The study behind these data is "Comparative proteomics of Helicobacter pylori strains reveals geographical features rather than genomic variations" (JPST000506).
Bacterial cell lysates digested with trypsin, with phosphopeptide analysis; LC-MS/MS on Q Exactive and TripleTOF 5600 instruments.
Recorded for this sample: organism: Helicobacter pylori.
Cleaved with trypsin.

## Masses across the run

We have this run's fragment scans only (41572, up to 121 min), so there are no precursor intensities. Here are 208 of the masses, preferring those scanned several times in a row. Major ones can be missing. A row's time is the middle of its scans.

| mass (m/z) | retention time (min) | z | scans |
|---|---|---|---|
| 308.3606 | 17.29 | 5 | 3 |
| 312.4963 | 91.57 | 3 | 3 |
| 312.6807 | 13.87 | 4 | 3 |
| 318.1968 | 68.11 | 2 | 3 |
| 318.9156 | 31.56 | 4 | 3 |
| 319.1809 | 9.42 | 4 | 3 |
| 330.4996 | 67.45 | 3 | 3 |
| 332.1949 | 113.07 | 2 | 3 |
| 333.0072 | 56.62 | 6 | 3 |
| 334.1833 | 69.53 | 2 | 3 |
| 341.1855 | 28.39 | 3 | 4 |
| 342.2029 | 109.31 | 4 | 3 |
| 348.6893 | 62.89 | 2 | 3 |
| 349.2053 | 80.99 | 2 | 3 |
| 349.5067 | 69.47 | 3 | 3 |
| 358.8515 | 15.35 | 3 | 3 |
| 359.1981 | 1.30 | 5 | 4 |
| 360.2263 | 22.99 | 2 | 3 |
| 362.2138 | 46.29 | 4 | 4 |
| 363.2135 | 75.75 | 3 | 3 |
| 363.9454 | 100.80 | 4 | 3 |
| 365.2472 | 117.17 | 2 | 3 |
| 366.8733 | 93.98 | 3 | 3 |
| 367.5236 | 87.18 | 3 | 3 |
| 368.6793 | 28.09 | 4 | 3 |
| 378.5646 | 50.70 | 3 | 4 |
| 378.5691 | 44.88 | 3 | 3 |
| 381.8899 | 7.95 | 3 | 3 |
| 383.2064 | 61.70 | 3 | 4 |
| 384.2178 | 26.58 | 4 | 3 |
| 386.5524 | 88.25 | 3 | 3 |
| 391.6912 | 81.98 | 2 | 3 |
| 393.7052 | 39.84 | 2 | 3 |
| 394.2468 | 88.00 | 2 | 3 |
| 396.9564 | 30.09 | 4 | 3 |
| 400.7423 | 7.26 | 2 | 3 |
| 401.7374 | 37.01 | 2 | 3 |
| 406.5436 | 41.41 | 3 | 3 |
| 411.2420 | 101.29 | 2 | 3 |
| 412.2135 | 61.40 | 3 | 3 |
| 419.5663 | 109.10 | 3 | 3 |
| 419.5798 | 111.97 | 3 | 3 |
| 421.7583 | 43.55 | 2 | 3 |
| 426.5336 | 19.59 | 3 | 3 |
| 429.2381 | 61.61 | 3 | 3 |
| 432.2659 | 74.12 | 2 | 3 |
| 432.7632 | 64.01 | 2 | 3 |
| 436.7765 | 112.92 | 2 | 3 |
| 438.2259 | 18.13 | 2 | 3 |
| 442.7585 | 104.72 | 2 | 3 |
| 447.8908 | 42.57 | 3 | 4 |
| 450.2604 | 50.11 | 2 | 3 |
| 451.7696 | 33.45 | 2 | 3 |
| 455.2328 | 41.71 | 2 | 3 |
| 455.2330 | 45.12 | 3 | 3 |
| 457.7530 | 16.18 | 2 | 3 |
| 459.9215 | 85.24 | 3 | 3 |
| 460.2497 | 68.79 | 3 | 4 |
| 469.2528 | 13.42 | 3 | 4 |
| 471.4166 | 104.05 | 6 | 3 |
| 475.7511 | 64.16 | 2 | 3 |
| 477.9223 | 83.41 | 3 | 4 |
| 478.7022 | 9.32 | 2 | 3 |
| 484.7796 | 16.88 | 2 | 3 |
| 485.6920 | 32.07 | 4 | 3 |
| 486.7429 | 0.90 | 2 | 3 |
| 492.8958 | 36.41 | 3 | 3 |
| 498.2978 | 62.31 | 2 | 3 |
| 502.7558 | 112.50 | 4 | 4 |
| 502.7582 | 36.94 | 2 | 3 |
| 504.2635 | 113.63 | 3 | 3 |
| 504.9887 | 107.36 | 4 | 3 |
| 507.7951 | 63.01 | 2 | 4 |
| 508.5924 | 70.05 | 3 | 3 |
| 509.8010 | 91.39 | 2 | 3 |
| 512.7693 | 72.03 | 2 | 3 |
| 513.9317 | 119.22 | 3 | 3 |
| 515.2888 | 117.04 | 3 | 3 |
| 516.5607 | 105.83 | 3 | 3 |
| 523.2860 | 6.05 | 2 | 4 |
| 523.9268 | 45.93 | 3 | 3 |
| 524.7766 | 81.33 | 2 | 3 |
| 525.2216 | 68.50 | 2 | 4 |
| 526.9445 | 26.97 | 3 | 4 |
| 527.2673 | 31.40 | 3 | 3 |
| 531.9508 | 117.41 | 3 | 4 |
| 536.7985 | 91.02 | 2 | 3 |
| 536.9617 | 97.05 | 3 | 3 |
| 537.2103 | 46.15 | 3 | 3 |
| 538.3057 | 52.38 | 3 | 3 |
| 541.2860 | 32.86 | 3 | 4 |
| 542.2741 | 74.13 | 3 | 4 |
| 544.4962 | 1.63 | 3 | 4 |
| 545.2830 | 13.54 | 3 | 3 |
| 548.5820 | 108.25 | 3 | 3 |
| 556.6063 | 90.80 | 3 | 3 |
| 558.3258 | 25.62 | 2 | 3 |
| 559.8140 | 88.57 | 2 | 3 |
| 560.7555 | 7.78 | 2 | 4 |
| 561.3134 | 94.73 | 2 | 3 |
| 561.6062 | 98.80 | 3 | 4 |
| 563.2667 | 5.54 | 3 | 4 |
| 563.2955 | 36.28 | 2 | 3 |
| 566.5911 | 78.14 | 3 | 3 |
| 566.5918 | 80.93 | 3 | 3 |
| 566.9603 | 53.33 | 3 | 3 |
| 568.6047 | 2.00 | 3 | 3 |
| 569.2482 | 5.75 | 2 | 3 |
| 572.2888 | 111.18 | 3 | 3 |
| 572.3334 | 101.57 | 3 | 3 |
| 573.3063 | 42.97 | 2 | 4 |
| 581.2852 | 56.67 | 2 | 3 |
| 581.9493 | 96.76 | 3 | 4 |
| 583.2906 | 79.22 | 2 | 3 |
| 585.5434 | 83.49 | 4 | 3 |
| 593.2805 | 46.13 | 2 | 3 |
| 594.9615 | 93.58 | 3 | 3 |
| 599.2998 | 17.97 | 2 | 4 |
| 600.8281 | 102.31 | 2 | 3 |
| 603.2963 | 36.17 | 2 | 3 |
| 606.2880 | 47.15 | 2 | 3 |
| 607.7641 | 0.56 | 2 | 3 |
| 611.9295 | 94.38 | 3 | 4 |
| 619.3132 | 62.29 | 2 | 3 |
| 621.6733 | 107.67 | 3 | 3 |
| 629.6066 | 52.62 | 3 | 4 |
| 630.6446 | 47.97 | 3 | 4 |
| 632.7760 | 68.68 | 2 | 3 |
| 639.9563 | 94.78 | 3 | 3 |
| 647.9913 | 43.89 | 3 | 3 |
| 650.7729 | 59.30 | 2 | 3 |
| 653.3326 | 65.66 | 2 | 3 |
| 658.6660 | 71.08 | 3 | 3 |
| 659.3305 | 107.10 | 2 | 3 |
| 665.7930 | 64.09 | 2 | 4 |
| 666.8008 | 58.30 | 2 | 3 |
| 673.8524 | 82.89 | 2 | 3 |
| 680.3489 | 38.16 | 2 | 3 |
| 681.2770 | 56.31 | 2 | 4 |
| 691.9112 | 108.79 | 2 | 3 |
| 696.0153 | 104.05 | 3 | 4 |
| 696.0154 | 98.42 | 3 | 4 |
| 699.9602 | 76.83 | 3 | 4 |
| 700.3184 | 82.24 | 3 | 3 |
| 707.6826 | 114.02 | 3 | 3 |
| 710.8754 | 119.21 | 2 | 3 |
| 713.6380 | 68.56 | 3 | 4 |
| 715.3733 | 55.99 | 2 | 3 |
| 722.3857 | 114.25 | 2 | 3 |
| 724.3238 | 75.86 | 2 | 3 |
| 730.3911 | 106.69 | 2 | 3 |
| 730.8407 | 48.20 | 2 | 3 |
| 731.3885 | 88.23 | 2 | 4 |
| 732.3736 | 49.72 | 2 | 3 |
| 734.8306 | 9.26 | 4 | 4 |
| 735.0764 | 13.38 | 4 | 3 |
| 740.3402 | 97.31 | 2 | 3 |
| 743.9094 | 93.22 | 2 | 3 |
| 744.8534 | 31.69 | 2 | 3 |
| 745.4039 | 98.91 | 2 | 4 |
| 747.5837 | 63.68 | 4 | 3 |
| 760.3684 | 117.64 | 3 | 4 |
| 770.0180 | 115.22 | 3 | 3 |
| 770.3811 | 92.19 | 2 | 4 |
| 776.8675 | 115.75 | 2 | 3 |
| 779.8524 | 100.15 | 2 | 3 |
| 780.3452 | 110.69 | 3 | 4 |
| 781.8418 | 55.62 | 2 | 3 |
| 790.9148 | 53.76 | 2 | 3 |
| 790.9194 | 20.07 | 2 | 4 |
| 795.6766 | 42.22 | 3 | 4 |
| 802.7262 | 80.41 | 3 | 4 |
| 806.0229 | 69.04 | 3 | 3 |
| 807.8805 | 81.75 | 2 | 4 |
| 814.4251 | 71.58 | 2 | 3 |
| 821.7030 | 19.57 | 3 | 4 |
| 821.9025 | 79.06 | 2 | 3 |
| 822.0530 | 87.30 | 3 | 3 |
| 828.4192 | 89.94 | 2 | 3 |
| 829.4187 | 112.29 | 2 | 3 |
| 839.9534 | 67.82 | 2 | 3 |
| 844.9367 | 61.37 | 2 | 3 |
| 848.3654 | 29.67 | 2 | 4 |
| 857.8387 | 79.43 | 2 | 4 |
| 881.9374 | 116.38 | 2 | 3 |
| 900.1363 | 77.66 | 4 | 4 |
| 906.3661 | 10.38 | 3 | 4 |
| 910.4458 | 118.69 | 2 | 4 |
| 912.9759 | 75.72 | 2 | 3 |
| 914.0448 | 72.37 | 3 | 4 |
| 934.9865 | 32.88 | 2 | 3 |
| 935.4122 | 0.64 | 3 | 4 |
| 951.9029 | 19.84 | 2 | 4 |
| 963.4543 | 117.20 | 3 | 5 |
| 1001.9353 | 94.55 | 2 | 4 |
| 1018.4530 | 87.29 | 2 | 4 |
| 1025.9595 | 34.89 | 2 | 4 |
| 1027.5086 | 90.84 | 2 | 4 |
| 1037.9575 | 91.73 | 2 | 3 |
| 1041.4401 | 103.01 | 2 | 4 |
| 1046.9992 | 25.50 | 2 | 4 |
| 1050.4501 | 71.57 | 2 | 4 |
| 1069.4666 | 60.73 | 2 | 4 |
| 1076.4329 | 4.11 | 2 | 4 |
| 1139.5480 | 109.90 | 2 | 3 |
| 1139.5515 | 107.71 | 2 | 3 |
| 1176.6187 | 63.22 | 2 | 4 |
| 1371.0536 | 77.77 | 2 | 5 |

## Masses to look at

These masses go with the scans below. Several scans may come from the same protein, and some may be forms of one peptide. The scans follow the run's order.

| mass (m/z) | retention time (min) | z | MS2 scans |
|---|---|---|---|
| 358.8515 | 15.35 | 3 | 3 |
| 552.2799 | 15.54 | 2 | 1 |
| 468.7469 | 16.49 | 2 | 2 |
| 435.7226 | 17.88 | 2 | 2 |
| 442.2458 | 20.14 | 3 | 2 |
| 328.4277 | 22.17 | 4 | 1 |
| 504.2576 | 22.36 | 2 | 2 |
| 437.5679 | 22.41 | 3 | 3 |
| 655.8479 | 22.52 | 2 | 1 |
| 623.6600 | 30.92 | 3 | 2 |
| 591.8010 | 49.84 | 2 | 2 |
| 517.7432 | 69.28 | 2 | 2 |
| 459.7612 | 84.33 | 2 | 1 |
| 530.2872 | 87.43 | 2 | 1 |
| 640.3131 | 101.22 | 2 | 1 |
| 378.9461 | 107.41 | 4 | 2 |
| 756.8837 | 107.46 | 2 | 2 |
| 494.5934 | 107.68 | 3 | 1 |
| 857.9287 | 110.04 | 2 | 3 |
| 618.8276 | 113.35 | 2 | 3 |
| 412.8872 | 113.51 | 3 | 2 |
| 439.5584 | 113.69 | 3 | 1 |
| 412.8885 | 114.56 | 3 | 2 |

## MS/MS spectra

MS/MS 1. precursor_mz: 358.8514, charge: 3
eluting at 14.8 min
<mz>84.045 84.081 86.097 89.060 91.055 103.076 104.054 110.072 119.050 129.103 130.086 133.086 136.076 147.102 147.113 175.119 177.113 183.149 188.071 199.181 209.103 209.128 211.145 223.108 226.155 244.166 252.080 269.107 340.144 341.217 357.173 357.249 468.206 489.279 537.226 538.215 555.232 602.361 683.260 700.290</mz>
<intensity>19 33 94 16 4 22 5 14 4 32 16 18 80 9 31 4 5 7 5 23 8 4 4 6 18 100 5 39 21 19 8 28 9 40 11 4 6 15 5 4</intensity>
Suggested sequence: MHAQSYLPK
Confidence: very strong, 99%
Annotation: 84.05 immonium Q-NH3, 84.08 immonium K-NH3, 86.10 immonium L/I, 104.05 immonium M, 110.07 immonium H, 129.10 y1-H2O, 130.09 y1-NH3, 136.08 immonium Y, 147.11 y1, 183.15 internal LP-CO, 209.10 internal HA, 211.15 internal LP, 226.16 y2-H2O, 244.17 y2, 269.11 b2, 340.14 b3, 357.25 y3, 468.21 b4, 537.23 b5-H2O, 555.23 b5, 700.29 b6-H2O

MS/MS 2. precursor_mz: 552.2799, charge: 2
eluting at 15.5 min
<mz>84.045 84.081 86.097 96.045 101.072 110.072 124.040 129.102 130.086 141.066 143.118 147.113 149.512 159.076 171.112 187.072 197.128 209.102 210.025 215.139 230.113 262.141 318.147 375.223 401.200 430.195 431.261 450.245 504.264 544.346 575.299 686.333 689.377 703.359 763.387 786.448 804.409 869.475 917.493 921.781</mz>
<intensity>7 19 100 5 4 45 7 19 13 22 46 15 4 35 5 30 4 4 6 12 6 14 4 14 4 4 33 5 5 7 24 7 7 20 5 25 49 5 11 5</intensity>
Suggested sequence: GEITQAELDK
Confidence: strong, 90%
Annotation: 84.05 immonium E-H2O, 84.08 immonium K-NH3, 86.10 immonium L/I, 101.07 immonium Q, 129.10 y1-H2O, 130.09 y1-NH3, 147.11 y1, 159.08 a2, 187.07 b2, 197.13 internal IT-H2O, 215.14 internal IT, 230.11 internal TQ, 262.14 y2, 375.22 y3, 401.20 b4, 430.20 internal TQAE, 450.25 y8-H2O²⁺, 504.26 y4, 575.30 y5, 686.33 y6-NH3, 703.36 y6, 804.41 y7, 917.49 y8
Likely interfering peptide: GIM(+15.99)GNAIGQVK (2+, m/z 552.30): 171.11 b2, 318.15 b3, 431.26 y4, 544.35 y5, 786.45 y8

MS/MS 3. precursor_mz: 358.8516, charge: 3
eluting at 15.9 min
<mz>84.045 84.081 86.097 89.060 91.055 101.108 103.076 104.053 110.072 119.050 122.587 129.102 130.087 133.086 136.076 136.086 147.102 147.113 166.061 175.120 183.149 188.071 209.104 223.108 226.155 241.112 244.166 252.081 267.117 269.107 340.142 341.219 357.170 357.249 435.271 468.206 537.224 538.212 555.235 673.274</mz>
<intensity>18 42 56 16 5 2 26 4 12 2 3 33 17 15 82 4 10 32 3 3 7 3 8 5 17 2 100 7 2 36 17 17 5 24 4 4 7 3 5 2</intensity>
Same precursor as scan 1. Shared peaks include that scan's b2, b3, b4, b5, y1, y2 and y3.
Suggested sequence: MHAQSYLPK
Confidence: very strong, 99%
Annotation: 84.05 immonium Q-NH3, 84.08 immonium K-NH3, 86.10 immonium L/I, 101.11 immonium K, 104.05 immonium M, 110.07 immonium H, 122.59 y2²⁺, 129.10 y1-H2O, 130.09 y1-NH3, 136.08 immonium Y, 147.11 y1, 209.10 internal HA, 226.16 y2-H2O, 241.11 a2, 244.17 y2, 269.11 b2, 340.14 b3, 357.25 y3, 468.21 b4, 537.22 b5-H2O, 538.21 b5-NH3, 555.24 b5

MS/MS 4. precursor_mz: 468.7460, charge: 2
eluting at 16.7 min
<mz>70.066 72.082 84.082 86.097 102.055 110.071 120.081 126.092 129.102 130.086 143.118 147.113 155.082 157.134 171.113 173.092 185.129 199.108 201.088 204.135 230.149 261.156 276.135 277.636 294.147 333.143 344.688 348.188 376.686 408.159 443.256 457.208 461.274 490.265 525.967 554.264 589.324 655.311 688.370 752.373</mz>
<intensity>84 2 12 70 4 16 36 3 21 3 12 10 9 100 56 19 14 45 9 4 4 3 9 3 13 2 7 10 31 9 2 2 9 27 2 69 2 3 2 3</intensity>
Suggested sequence: AIPTPYM(+15.99)K
Confidence: very strong, 99%
Annotation: 70.07 immonium P, 84.08 immonium K-NH3, 86.10 immonium L/I, 129.10 y1-H2O, 130.09 y1-NH3, 147.11 y1, 157.13 a2, 171.11 internal PT-CO, 185.13 b2, 199.11 internal PT, 230.15 y2-CH4SO, 276.14 y2-H2O, 277.64 y4²⁺, 294.15 y2, 344.69 y6-CH4SO²⁺, 376.69 y6²⁺, 408.16 internal PYM(+15.99), 457.21 y3, 490.27 y4-CH4SO, 554.26 y4, 655.31 y5, 688.37 y6-CH4SO

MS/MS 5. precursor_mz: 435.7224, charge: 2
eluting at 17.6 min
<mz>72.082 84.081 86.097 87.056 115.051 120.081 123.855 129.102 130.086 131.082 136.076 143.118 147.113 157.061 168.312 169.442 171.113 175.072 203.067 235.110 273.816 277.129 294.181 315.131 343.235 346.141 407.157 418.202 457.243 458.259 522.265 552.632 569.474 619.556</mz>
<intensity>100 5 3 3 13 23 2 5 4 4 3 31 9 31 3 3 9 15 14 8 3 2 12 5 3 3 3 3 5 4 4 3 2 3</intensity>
Suggested sequence: VANEYFK
Confidence: strong, 90%
Annotation: 72.08 immonium V, 84.08 immonium K-NH3, 87.06 immonium N, 120.08 immonium F, 129.10 y1-H2O, 130.09 y1-NH3, 136.08 immonium Y, 143.12 a2, 147.11 y1, 171.11 b2, 294.18 y2, 315.13 internal ANE, 407.16 internal NEY, 457.24 y3

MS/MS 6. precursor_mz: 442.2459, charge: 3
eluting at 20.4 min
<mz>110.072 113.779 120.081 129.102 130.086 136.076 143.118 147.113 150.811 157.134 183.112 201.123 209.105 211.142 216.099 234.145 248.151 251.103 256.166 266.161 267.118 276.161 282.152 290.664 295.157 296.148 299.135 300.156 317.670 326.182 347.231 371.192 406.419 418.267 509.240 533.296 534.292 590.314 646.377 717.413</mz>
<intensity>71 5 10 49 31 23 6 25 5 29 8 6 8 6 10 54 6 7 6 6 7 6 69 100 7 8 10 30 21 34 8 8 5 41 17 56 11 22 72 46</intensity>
Suggested sequence: HKDQVALDALSK
Confidence: very strong, 99%
Annotation: 110.07 immonium H, 129.10 y1-H2O, 130.09 y1-NH3, 147.11 y1, 201.12 y4-NH3²⁺, 234.15 y2, 248.15 b2-H2O, 266.16 b2, 296.15 b5-NH3²⁺, 300.16 internal ALD, 347.23 y3, 371.19 internal ALDA, 418.27 y4, 533.30 y5, 646.38 y6, 717.41 y7

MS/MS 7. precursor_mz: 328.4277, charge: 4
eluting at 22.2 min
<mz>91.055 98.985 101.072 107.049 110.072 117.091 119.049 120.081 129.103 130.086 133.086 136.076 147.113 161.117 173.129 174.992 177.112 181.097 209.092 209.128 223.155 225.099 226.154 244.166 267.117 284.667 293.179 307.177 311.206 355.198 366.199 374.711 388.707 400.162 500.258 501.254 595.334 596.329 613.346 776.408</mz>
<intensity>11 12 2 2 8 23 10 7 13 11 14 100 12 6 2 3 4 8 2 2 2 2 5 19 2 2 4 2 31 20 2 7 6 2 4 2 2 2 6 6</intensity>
Suggested sequence: KFHSLYYQPK
Confidence: very strong, 99%
Annotation: 101.07 immonium Q, 110.07 immonium H, 120.08 immonium F, 129.10 y1-H2O, 130.09 y1-NH3, 136.08 immonium Y, 147.11 y1, 225.10 internal HS, 226.15 y2-H2O, 244.17 y2, 307.18 b5²⁺, 355.20 y3-NH3, 388.71 b6²⁺, 500.26 b4, 595.33 b5-H2O, 613.35 b5, 776.41 b6

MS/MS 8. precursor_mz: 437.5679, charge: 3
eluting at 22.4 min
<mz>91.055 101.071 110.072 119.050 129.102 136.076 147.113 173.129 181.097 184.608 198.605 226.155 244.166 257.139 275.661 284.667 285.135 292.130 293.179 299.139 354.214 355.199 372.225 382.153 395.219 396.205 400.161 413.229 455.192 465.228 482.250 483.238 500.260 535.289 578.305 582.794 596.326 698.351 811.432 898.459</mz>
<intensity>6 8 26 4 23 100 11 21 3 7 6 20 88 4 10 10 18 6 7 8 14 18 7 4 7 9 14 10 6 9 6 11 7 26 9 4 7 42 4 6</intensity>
The same neutral mass as scan 7, in a different charge state and at about the same time. The peaks in common include that scan's b4, y1 and y2.
Suggested sequence: KFHSLYYQPK
Confidence: very strong, 99%
Annotation: 101.07 immonium Q, 110.07 immonium H, 129.10 y1-H2O, 136.08 immonium Y, 147.11 y1, 198.61 b3-NH3²⁺, 226.16 y2-H2O, 244.17 y2, 257.14 internal FH-CO, 285.14 internal FH, 292.13 internal YQ, 354.21 y3-H2O, 355.20 y3-NH3, 372.23 y3, 395.22 b3-H2O, 396.21 b3-NH3, 413.23 b3, 455.19 internal YYQ, 482.25 b4-H2O, 483.24 b4-NH3, 500.26 b4, 535.29 y4, 582.79 b9²⁺, 596.33 b5-NH3, 698.35 y5, 811.43 y6, 898.46 y7

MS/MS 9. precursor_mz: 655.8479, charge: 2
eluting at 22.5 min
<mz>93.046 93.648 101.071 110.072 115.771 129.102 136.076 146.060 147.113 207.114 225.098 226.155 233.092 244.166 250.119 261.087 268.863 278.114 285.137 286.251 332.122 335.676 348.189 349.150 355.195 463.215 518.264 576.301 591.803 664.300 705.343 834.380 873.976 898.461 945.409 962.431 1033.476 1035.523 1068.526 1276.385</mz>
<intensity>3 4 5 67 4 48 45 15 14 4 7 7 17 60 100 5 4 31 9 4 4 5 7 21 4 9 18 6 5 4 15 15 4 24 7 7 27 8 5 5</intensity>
Same neutral mass as scan 8, at another charge and at about the same time. Recurring here: scan 8's y1, y2 and y7.
Suggested sequence: KFHSLYYQPK
Confidence: very strong, 99%
Annotation: 101.07 immonium Q, 110.07 immonium H, 129.10 y1-H2O, 136.08 immonium Y, 147.11 y1, 226.16 y2-H2O, 244.17 y2, 355.20 y3-NH3, 518.26 y8²⁺, 591.80 y9²⁺, 898.46 y7, 1035.52 y8
Likely interfering peptide: NYAQEELDSNK (2+, m/z 655.80): 278.11 b2, 348.19 y3, 349.15 b3, 463.22 y4, 576.30 y5, 705.34 y6, 834.38 y7, 1033.48 y9

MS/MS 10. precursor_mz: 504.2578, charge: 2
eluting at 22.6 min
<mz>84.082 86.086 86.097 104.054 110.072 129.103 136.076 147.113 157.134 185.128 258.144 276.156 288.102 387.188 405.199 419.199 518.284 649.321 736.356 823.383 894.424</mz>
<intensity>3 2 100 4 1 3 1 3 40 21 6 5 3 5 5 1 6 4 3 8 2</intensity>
Suggested sequence: IASSMLEEK
Confidence: very strong, 99%
Annotation: 84.08 immonium K-NH3, 86.10 immonium L/I, 104.05 immonium M, 129.10 y1-H2O, 147.11 y1, 157.13 a2, 185.13 b2, 258.14 y2-H2O, 276.16 y2, 387.19 y3-H2O, 405.20 y3, 419.20 internal SSML, 518.28 y4, 649.32 y5, 736.36 y6, 823.38 y7, 894.42 y8

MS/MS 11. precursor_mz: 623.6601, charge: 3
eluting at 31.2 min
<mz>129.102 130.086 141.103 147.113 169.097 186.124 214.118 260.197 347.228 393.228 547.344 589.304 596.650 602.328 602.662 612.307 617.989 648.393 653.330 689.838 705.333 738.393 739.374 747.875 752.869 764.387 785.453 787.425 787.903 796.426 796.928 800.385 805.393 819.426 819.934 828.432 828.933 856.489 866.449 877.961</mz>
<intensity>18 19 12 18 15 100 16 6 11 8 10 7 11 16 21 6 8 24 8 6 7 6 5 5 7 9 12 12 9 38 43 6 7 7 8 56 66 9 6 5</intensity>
Suggested sequence: MHAQSYLPKHESVTLK
Confidence: weak, 60%
Lower-ranked matches: another sequence or form (weak, 40%)
Annotation: 129.10 y1-H2O, 130.09 y1-NH3, 147.11 y1, 260.20 y2, 547.34 y5, 617.99 parent-NH3³⁺, 705.33 b12²⁺, 796.43 y7-NH3, 805.39 b14²⁺

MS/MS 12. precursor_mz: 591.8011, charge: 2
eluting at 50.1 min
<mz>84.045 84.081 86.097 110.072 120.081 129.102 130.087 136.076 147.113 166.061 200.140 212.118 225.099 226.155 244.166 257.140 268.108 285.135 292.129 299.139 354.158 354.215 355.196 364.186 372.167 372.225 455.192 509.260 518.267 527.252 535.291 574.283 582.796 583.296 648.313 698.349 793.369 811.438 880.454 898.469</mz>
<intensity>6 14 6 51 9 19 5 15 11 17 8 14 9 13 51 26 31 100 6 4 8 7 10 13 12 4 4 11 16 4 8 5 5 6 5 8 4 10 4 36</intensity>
Compared with scan 9, the neutral mass is about 128.09 Da lighter. The peaks in common include that scan's y1, y2, y7 and y8²⁺.
Suggested sequence: FHSLYYQPK
Confidence: very strong, 99%
Annotation: 84.05 immonium Q-NH3, 84.08 immonium K-NH3, 86.10 immonium L/I, 110.07 immonium H, 120.08 immonium F, 129.10 y1-H2O, 130.09 y1-NH3, 136.08 immonium Y, 147.11 y1, 225.10 internal HS, 226.16 y2-H2O, 244.17 y2, 257.14 a2, 285.14 b2, 292.13 internal YQ, 354.16 b3-H2O, 354.22 y3-H2O, 355.20 y3-NH3, 364.19 internal SLY, 372.17 b3, 372.23 y3, 455.19 internal YYQ, 509.26 y8-H2O²⁺, 518.27 y8²⁺, 527.25 internal SLYY, 535.29 y4, 582.80 parent-H2O²⁺, 583.30 parent-H2O²⁺ 13C, 648.31 b5, 698.35 y5, 793.37 b6-H2O, 811.44 y6, 880.45 y7-H2O, 898.47 y7

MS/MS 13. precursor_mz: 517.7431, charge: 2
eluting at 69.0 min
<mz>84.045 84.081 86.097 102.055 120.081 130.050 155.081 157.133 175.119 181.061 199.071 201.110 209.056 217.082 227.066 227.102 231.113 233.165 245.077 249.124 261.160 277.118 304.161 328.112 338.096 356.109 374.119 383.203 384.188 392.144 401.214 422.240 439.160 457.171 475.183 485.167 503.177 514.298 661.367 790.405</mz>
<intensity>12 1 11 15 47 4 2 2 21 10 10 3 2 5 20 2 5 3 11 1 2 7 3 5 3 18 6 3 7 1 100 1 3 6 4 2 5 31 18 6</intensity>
Suggested sequence: EDEFLPER
Confidence: very strong, 99%
Annotation: 84.05 immonium E-H2O, 86.10 immonium L/I, 102.06 a1, 120.08 immonium F, 175.12 y1, 217.08 a2, 227.07 b2-H2O, 227.10 internal PE, 233.17 internal FL-CO, 245.08 b2, 249.12 internal EF-CO, 261.16 internal FL, 277.12 internal EF, 304.16 y2, 356.11 b3-H2O, 374.12 b3, 383.20 y3-H2O, 384.19 y3-NH3, 392.14 internal DEF, 401.21 y3, 503.18 b4-H2O, 514.30 y4, 661.37 y5, 790.41 y6

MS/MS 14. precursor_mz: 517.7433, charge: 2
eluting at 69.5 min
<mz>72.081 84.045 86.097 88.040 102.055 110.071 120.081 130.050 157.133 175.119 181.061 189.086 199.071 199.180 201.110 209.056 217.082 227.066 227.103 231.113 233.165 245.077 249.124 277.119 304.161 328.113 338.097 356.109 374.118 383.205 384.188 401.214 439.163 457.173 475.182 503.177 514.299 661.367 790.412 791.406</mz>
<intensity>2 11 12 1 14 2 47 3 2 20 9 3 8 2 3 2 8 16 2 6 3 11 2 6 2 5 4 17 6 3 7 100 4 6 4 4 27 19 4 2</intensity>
The same precursor as scan 13. Shared peaks include scan 13's b2, b3, y1, y2, y3, y4, y5 and y6.
Suggested sequence: EDEFLPER
Confidence: very strong, 99%
Annotation: 84.05 immonium E-H2O, 86.10 immonium L/I, 88.04 immonium D, 102.06 a1, 120.08 immonium F, 175.12 y1, 217.08 a2, 227.07 b2-H2O, 227.10 internal PE, 245.08 b2, 249.12 internal EF-CO, 277.12 internal EF, 304.16 y2, 356.11 b3-H2O, 374.12 b3, 383.21 y3-H2O, 384.19 y3-NH3, 401.21 y3, 503.18 b4-H2O, 514.30 y4, 661.37 y5, 790.41 y6

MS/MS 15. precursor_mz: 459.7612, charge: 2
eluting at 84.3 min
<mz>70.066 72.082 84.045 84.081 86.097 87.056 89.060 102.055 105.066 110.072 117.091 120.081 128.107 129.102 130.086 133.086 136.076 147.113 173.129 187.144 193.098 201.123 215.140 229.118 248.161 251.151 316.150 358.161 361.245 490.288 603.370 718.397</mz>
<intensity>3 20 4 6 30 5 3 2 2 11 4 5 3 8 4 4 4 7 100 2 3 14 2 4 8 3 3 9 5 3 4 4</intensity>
Suggested sequence: SIDIEITK
Confidence: very strong, 99%
Annotation: 84.05 immonium E-H2O, 84.08 immonium K-NH3, 86.10 immonium L/I, 102.06 immonium E, 129.10 y1-H2O, 130.09 y1-NH3, 147.11 y1, 173.13 a2, 187.14 internal IT-CO, 201.12 b2, 215.14 internal IT, 229.12 internal ID, 248.16 y2, 316.15 b3, 358.16 internal DIE, 361.25 y3, 490.29 y4, 603.37 y5, 718.40 y6

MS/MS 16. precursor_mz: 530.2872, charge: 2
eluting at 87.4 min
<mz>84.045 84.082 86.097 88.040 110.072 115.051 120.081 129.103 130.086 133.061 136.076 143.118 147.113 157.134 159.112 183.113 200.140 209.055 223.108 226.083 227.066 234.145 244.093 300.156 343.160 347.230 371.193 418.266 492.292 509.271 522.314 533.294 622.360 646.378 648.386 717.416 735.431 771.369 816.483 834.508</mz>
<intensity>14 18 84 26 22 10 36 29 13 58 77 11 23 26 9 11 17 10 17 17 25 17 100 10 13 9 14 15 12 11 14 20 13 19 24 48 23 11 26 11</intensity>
Compared with scan 6, the neutral mass is about 265.16 Da lighter. Shared peaks include scan 6's y1, y2, y3, y4, y5, y6 and y7.
Suggested sequence: DQVALDALSK
Confidence: very strong, 99%
Annotation: 84.05 immonium Q-NH3, 84.08 immonium K-NH3, 86.10 immonium L/I, 88.04 a1, 129.10 y1-H2O, 130.09 y1-NH3, 147.11 y1, 226.08 b2-H2O, 227.07 b2-NH3, 234.15 y2, 244.09 b2, 300.16 internal ALD, 343.16 b3, 347.23 y3, 371.19 internal ALDA, 418.27 y4, 509.27 b5-H2O, 533.29 y5, 646.38 y6, 717.42 y7, 816.48 y8

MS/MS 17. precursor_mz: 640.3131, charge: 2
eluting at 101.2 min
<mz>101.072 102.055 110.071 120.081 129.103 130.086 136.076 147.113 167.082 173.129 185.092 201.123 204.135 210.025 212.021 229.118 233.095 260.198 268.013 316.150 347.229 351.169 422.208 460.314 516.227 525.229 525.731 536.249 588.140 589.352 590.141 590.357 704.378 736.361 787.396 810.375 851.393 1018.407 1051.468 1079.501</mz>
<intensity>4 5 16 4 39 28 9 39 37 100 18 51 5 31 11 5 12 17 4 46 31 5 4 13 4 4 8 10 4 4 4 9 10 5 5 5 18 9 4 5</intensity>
Suggested sequence: SLDIDSLNAM(+15.99)KG
Confidence: very strong, 99%
Annotation: 173.13 a2, 201.12 b2, 204.14 y2, 316.15 b3, 351.17 y3, 422.21 y4, 536.25 y5, 736.36 y7, 787.40 y8-CH4SO, 851.39 y8, 1079.50 y10

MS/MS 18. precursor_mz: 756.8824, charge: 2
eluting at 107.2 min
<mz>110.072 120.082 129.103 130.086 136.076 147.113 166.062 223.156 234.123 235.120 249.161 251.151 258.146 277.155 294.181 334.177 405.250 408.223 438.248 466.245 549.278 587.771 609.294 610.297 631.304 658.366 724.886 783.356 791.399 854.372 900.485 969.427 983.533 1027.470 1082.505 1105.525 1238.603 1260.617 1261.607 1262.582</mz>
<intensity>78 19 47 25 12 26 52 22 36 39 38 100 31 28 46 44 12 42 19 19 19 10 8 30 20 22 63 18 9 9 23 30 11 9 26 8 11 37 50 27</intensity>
Suggested sequence: SGIAHM(+15.99)LEHLNFK
Confidence: very strong, 99%
Annotation: 110.07 immonium H, 120.08 immonium F, 129.10 y1-H2O, 130.09 y1-NH3, 147.11 y1, 258.15 b3, 277.16 y2-NH3, 294.18 y2, 408.22 y3, 438.25 a5, 466.25 b5, 549.28 b6-CH4SO, 610.30 b11²⁺, 658.37 y5, 724.89 parent-CH4SO²⁺, 791.40 b8-CH4SO, 900.49 y7, 983.53 y8-CH4SO, 1105.53 b10, 1238.60 y10-NH3

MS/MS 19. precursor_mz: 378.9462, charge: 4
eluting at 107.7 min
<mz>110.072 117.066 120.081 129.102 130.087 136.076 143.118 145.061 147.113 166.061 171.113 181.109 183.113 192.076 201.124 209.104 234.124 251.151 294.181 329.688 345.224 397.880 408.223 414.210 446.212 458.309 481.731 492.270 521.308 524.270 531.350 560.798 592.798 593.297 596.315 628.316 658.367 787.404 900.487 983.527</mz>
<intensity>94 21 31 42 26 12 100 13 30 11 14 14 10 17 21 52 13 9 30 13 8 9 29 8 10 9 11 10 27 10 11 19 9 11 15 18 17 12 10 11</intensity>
Same neutral mass as scan 18, in a different charge state and at about the same time. The peaks in common include scan 18's y1, y2, y3, y5 and y7.
Suggested sequence: SGIAHM(+15.99)LEHLNFK
Confidence: very strong, 99%
Annotation: 110.07 immonium H, 117.07 a2, 120.08 immonium F, 129.10 y1-H2O, 130.09 y1-NH3, 143.12 internal GI-CO, 145.06 b2, 147.11 y1, 171.11 internal GI, 181.11 internal AH-CO, 209.10 internal AH, 251.15 internal HL, 294.18 y2, 329.69 y5²⁺, 408.22 y3, 492.27 y8-CH4SO²⁺, 521.31 y4, 524.27 y8²⁺, 560.80 y9-CH4SO²⁺, 592.80 y9²⁺, 593.30 y9²⁺ 13C, 596.32 y10-CH4SO²⁺, 628.32 y10²⁺, 658.37 y5, 787.40 y6, 900.49 y7, 983.53 y8-CH4SO

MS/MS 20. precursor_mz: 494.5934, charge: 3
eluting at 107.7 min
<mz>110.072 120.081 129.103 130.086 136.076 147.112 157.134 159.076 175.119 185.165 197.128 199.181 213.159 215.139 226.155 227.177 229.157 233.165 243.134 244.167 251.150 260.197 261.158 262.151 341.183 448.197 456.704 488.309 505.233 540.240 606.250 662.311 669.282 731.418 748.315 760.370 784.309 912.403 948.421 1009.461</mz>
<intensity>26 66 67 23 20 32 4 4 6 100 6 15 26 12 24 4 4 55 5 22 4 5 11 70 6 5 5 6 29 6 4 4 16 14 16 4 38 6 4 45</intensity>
Suggested sequence: VIFIPKDEYDSR
Confidence: very strong, 99%
Annotation: 120.08 immonium F, 136.08 immonium Y, 175.12 y1, 185.17 a2, 213.16 b2, 226.16 internal PK, 233.17 internal IF-CO, 261.16 internal IF, 262.15 y2, 341.18 internal PKD, 448.20 y7-NH3²⁺, 456.70 y7²⁺, 505.23 y8²⁺, 540.24 y4, 669.28 y5, 748.32 internal PKDEYD, 784.31 y6, 912.40 y7, 1009.46 y8

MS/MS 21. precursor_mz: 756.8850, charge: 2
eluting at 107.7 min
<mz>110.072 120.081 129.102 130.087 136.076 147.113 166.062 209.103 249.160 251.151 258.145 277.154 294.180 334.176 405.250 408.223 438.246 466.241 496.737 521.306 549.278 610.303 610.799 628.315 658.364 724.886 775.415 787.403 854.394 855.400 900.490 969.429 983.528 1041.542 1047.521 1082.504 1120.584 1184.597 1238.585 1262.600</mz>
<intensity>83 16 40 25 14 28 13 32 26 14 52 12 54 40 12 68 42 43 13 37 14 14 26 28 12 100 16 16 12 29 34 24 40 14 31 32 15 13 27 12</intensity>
Same neutral mass as scan 19, in a different charge state and at about the same time. Shared peaks include that scan's y1, y2, y3, y4, y5, y6, y7 and y10²⁺.
Suggested sequence: SGIAHM(+15.99)LEHLNFK
Confidence: very strong, 99%
Annotation: 110.07 immonium H, 120.08 immonium F, 129.10 y1-H2O, 130.09 y1-NH3, 147.11 y1, 209.10 internal AH, 251.15 internal HL, 258.15 b3, 277.15 y2-NH3, 294.18 y2, 408.22 y3, 438.25 a5, 466.24 b5, 496.74 b9²⁺, 521.31 y4, 549.28 b6-CH4SO, 610.30 b11²⁺, 628.32 y10²⁺, 658.36 y5, 724.89 parent-CH4SO²⁺, 787.40 y6, 855.40 b8, 900.49 y7, 983.53 y8-CH4SO, 1041.54 b10-CH4SO, 1047.52 y8, 1120.58 y9-CH4SO, 1184.60 y9, 1238.59 y10-NH3

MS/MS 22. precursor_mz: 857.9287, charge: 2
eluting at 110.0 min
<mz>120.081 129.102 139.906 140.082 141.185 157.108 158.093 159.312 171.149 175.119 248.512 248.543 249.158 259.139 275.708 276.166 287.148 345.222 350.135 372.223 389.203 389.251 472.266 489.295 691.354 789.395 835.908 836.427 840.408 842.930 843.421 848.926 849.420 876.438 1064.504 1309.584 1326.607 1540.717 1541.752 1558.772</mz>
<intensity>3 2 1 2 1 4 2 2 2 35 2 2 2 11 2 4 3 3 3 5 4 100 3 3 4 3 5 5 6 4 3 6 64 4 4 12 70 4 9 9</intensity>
Suggested sequence: RFGGVSNASTSFDITR
Confidence: weak, 45%
Lower-ranked matches: RFGGVSNASTSFDLTR (weak, 45%)
Annotation under the best match: 120.08 immonium F, 157.11 y1-H2O, 158.09 y1-NH3, 175.12 y1, 259.14 y2-NH3, 276.17 y2, 287.15 b2-NH3, 350.14 internal SFD, 372.22 y3-NH3, 389.25 y3, 789.40 b8, 848.93 parent-H2O²⁺, 849.42 parent-NH3²⁺, 876.44 b9, 1064.50 b11, 1309.58 b13-NH3, 1326.61 b13, 1540.72 b15, 1541.75 y15-NH3, 1558.77 y15

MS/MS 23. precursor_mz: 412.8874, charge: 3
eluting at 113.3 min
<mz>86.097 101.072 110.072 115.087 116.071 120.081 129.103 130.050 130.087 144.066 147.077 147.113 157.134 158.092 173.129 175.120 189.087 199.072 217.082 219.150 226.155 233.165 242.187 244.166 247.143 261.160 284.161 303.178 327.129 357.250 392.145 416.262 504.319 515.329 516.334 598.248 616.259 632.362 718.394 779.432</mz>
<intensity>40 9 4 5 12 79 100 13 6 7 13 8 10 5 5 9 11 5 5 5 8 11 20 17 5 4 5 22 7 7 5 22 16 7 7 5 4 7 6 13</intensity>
Suggested sequence: DTQSTTVFLKP
Confidence: very strong, 99%
Annotation: 86.10 immonium L/I, 101.07 immonium Q, 116.07 y1, 120.08 immonium F, 189.09 a2, 199.07 b2-H2O, 217.08 b2, 226.16 y2-H2O, 244.17 y2, 327.13 b3-H2O, 357.25 y3, 504.32 y4, 616.26 b6-H2O

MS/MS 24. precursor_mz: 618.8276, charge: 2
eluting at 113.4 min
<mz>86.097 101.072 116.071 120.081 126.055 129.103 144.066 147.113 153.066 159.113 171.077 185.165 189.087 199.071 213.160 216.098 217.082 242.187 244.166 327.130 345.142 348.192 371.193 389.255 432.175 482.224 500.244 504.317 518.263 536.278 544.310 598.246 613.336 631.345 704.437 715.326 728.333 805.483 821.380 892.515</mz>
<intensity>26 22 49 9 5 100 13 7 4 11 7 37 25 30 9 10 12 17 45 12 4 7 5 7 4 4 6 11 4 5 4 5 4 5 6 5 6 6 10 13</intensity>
The same neutral mass as scan 23, at another charge and at about the same time. Shared peaks include that scan's b2, y1, y2 and y4.
Suggested sequence: DTQSTTVFLKP
Confidence: very strong, 99%
Annotation: 86.10 immonium L/I, 101.07 immonium Q, 116.07 y1, 120.08 immonium F, 189.09 a2, 199.07 b2-H2O, 216.10 internal QS, 217.08 b2, 242.19 internal LK, 244.17 y2, 327.13 b3-H2O, 345.14 b3, 348.19 internal TVF, 389.26 internal FLK, 432.18 b4, 504.32 y4, 704.44 y6, 715.33 b7-H2O, 805.48 y7, 892.52 y8

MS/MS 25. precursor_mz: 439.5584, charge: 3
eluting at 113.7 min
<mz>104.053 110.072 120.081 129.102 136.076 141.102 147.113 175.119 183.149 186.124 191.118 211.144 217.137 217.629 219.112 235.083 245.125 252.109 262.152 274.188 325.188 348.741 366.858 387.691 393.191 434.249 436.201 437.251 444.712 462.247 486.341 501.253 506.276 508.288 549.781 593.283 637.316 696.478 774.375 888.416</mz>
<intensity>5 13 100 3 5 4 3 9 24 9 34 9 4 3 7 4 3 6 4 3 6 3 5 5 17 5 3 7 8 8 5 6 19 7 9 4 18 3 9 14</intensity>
Suggested sequence: FAPINHMIMSR
Confidence: very strong, 99%
Annotation: 104.05 immonium M, 110.07 immonium H, 120.08 immonium F, 175.12 y1, 183.15 internal PI-CO, 191.12 a2, 211.14 internal PI, 219.11 b2, 245.13 y2-NH3, 252.11 internal NH, 262.15 y2, 325.19 internal PIN, 366.86 y9³⁺, 387.69 y6²⁺, 393.19 y3, 436.20 y7-NH3²⁺, 444.71 y7²⁺, 462.25 internal PINH, 501.25 y8²⁺, 506.28 y4, 549.78 y9²⁺, 593.28 internal PINHM, 637.32 y5, 774.38 y6, 888.42 y7

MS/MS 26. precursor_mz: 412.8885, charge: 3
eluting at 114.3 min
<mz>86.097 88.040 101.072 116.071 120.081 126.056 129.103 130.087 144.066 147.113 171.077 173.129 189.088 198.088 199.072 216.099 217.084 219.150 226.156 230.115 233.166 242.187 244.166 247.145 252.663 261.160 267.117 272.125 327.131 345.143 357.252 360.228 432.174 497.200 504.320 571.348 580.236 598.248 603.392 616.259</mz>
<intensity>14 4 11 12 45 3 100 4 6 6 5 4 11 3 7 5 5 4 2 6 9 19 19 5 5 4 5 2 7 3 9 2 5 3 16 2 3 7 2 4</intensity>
The same neutral mass as scan 24, at another charge. Recurring here: that scan's b2, b3, b4, y1, y2 and y4.
Suggested sequence: DTQSTTVFLKP
Confidence: very strong, 99%
Annotation: 86.10 immonium L/I, 88.04 a1, 101.07 immonium Q, 116.07 y1, 120.08 immonium F, 189.09 a2, 198.09 internal QS-H2O, 199.07 b2-H2O, 216.10 internal QS, 217.08 b2, 219.15 internal VF-CO, 226.16 y2-H2O, 230.12 internal TQ, 233.17 internal FL-CO, 242.19 internal LK, 244.17 y2, 247.15 internal VF, 252.66 y4²⁺, 261.16 internal FL, 327.13 b3-H2O, 345.14 b3, 357.25 y3, 360.23 internal VFL, 432.17 b4, 504.32 y4, 603.39 y5, 616.26 b6-H2O

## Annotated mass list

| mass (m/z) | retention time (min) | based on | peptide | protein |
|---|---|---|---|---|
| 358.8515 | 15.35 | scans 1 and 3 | MHAQSYLPK | pqqE |
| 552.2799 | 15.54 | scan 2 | GEITQAELDK | pqqE |
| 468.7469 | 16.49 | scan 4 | AIPTPYM(+15.99)K | pqqE |
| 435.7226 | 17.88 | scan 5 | VANEYFK | pqqE |
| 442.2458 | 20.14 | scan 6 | HKDQVALDALSK | a variant or close relative of pqqE |
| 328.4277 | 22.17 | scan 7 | KFHSLYYQPK | pqqE |
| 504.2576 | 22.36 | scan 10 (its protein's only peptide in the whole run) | IASSMLEEK | nusB (rests on one peptide) |
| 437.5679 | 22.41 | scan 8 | KFHSLYYQPK | pqqE |
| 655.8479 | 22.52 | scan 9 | KFHSLYYQPK | pqqE |
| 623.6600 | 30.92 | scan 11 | MHAQSYLPKHESVTLK (uncertain) | pqqE, if the peptide is right |
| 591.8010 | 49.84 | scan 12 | FHSLYYQPK | pqqE |
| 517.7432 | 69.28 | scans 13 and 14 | EDEFLPER | pqqE |
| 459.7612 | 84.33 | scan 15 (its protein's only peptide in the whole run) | SIDIEITK | RNA polymerase sigma factor FliA (A0AB37V152) (rests on one peptide) |
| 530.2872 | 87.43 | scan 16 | DQVALDALSK | a variant or close relative of pqqE |
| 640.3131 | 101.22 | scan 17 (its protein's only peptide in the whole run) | SLDIDSLNAM(+15.99)KG | nuoK (rests on one peptide) |
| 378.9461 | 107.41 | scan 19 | SGIAHM(+15.99)LEHLNFK | pqqE |
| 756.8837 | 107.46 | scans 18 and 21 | SGIAHM(+15.99)LEHLNFK | pqqE |
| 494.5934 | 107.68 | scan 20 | VIFIPKDEYDSR | Lipid A biosynthesis lauroyl acyltransferase (A0A7K1NYH3) |
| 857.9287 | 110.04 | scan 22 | RFGGVSNASTSFDITR (I or L uncertain) | pqqE |
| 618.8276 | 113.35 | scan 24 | DTQSTTVFLKP | pqqE |
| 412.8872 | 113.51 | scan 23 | DTQSTTVFLKP | pqqE |
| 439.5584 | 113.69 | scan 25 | FAPINHMIMSR | Lipid A biosynthesis lauroyl acyltransferase (A0A7K1NYH3) |
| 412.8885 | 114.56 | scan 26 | DTQSTTVFLKP | pqqE |

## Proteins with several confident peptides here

- Scans 1, 2, 3, 4, 5, 6, 7, 8, 9, 12, 13, 14, 16, 18, 19, 21, 22, 23, 24 and 26: 12 peptides of Zinc protease PqqE (pqqE, O25656) or of its close relatives. Scan 11 may belong here too.
- Scans 20 and 25: 2 peptides of Lipid A biosynthesis lauroyl acyltransferase (F7218_00885, A0A7K1NYH3). These scans cover residues 111-122 and 176-186 of its 328 residues.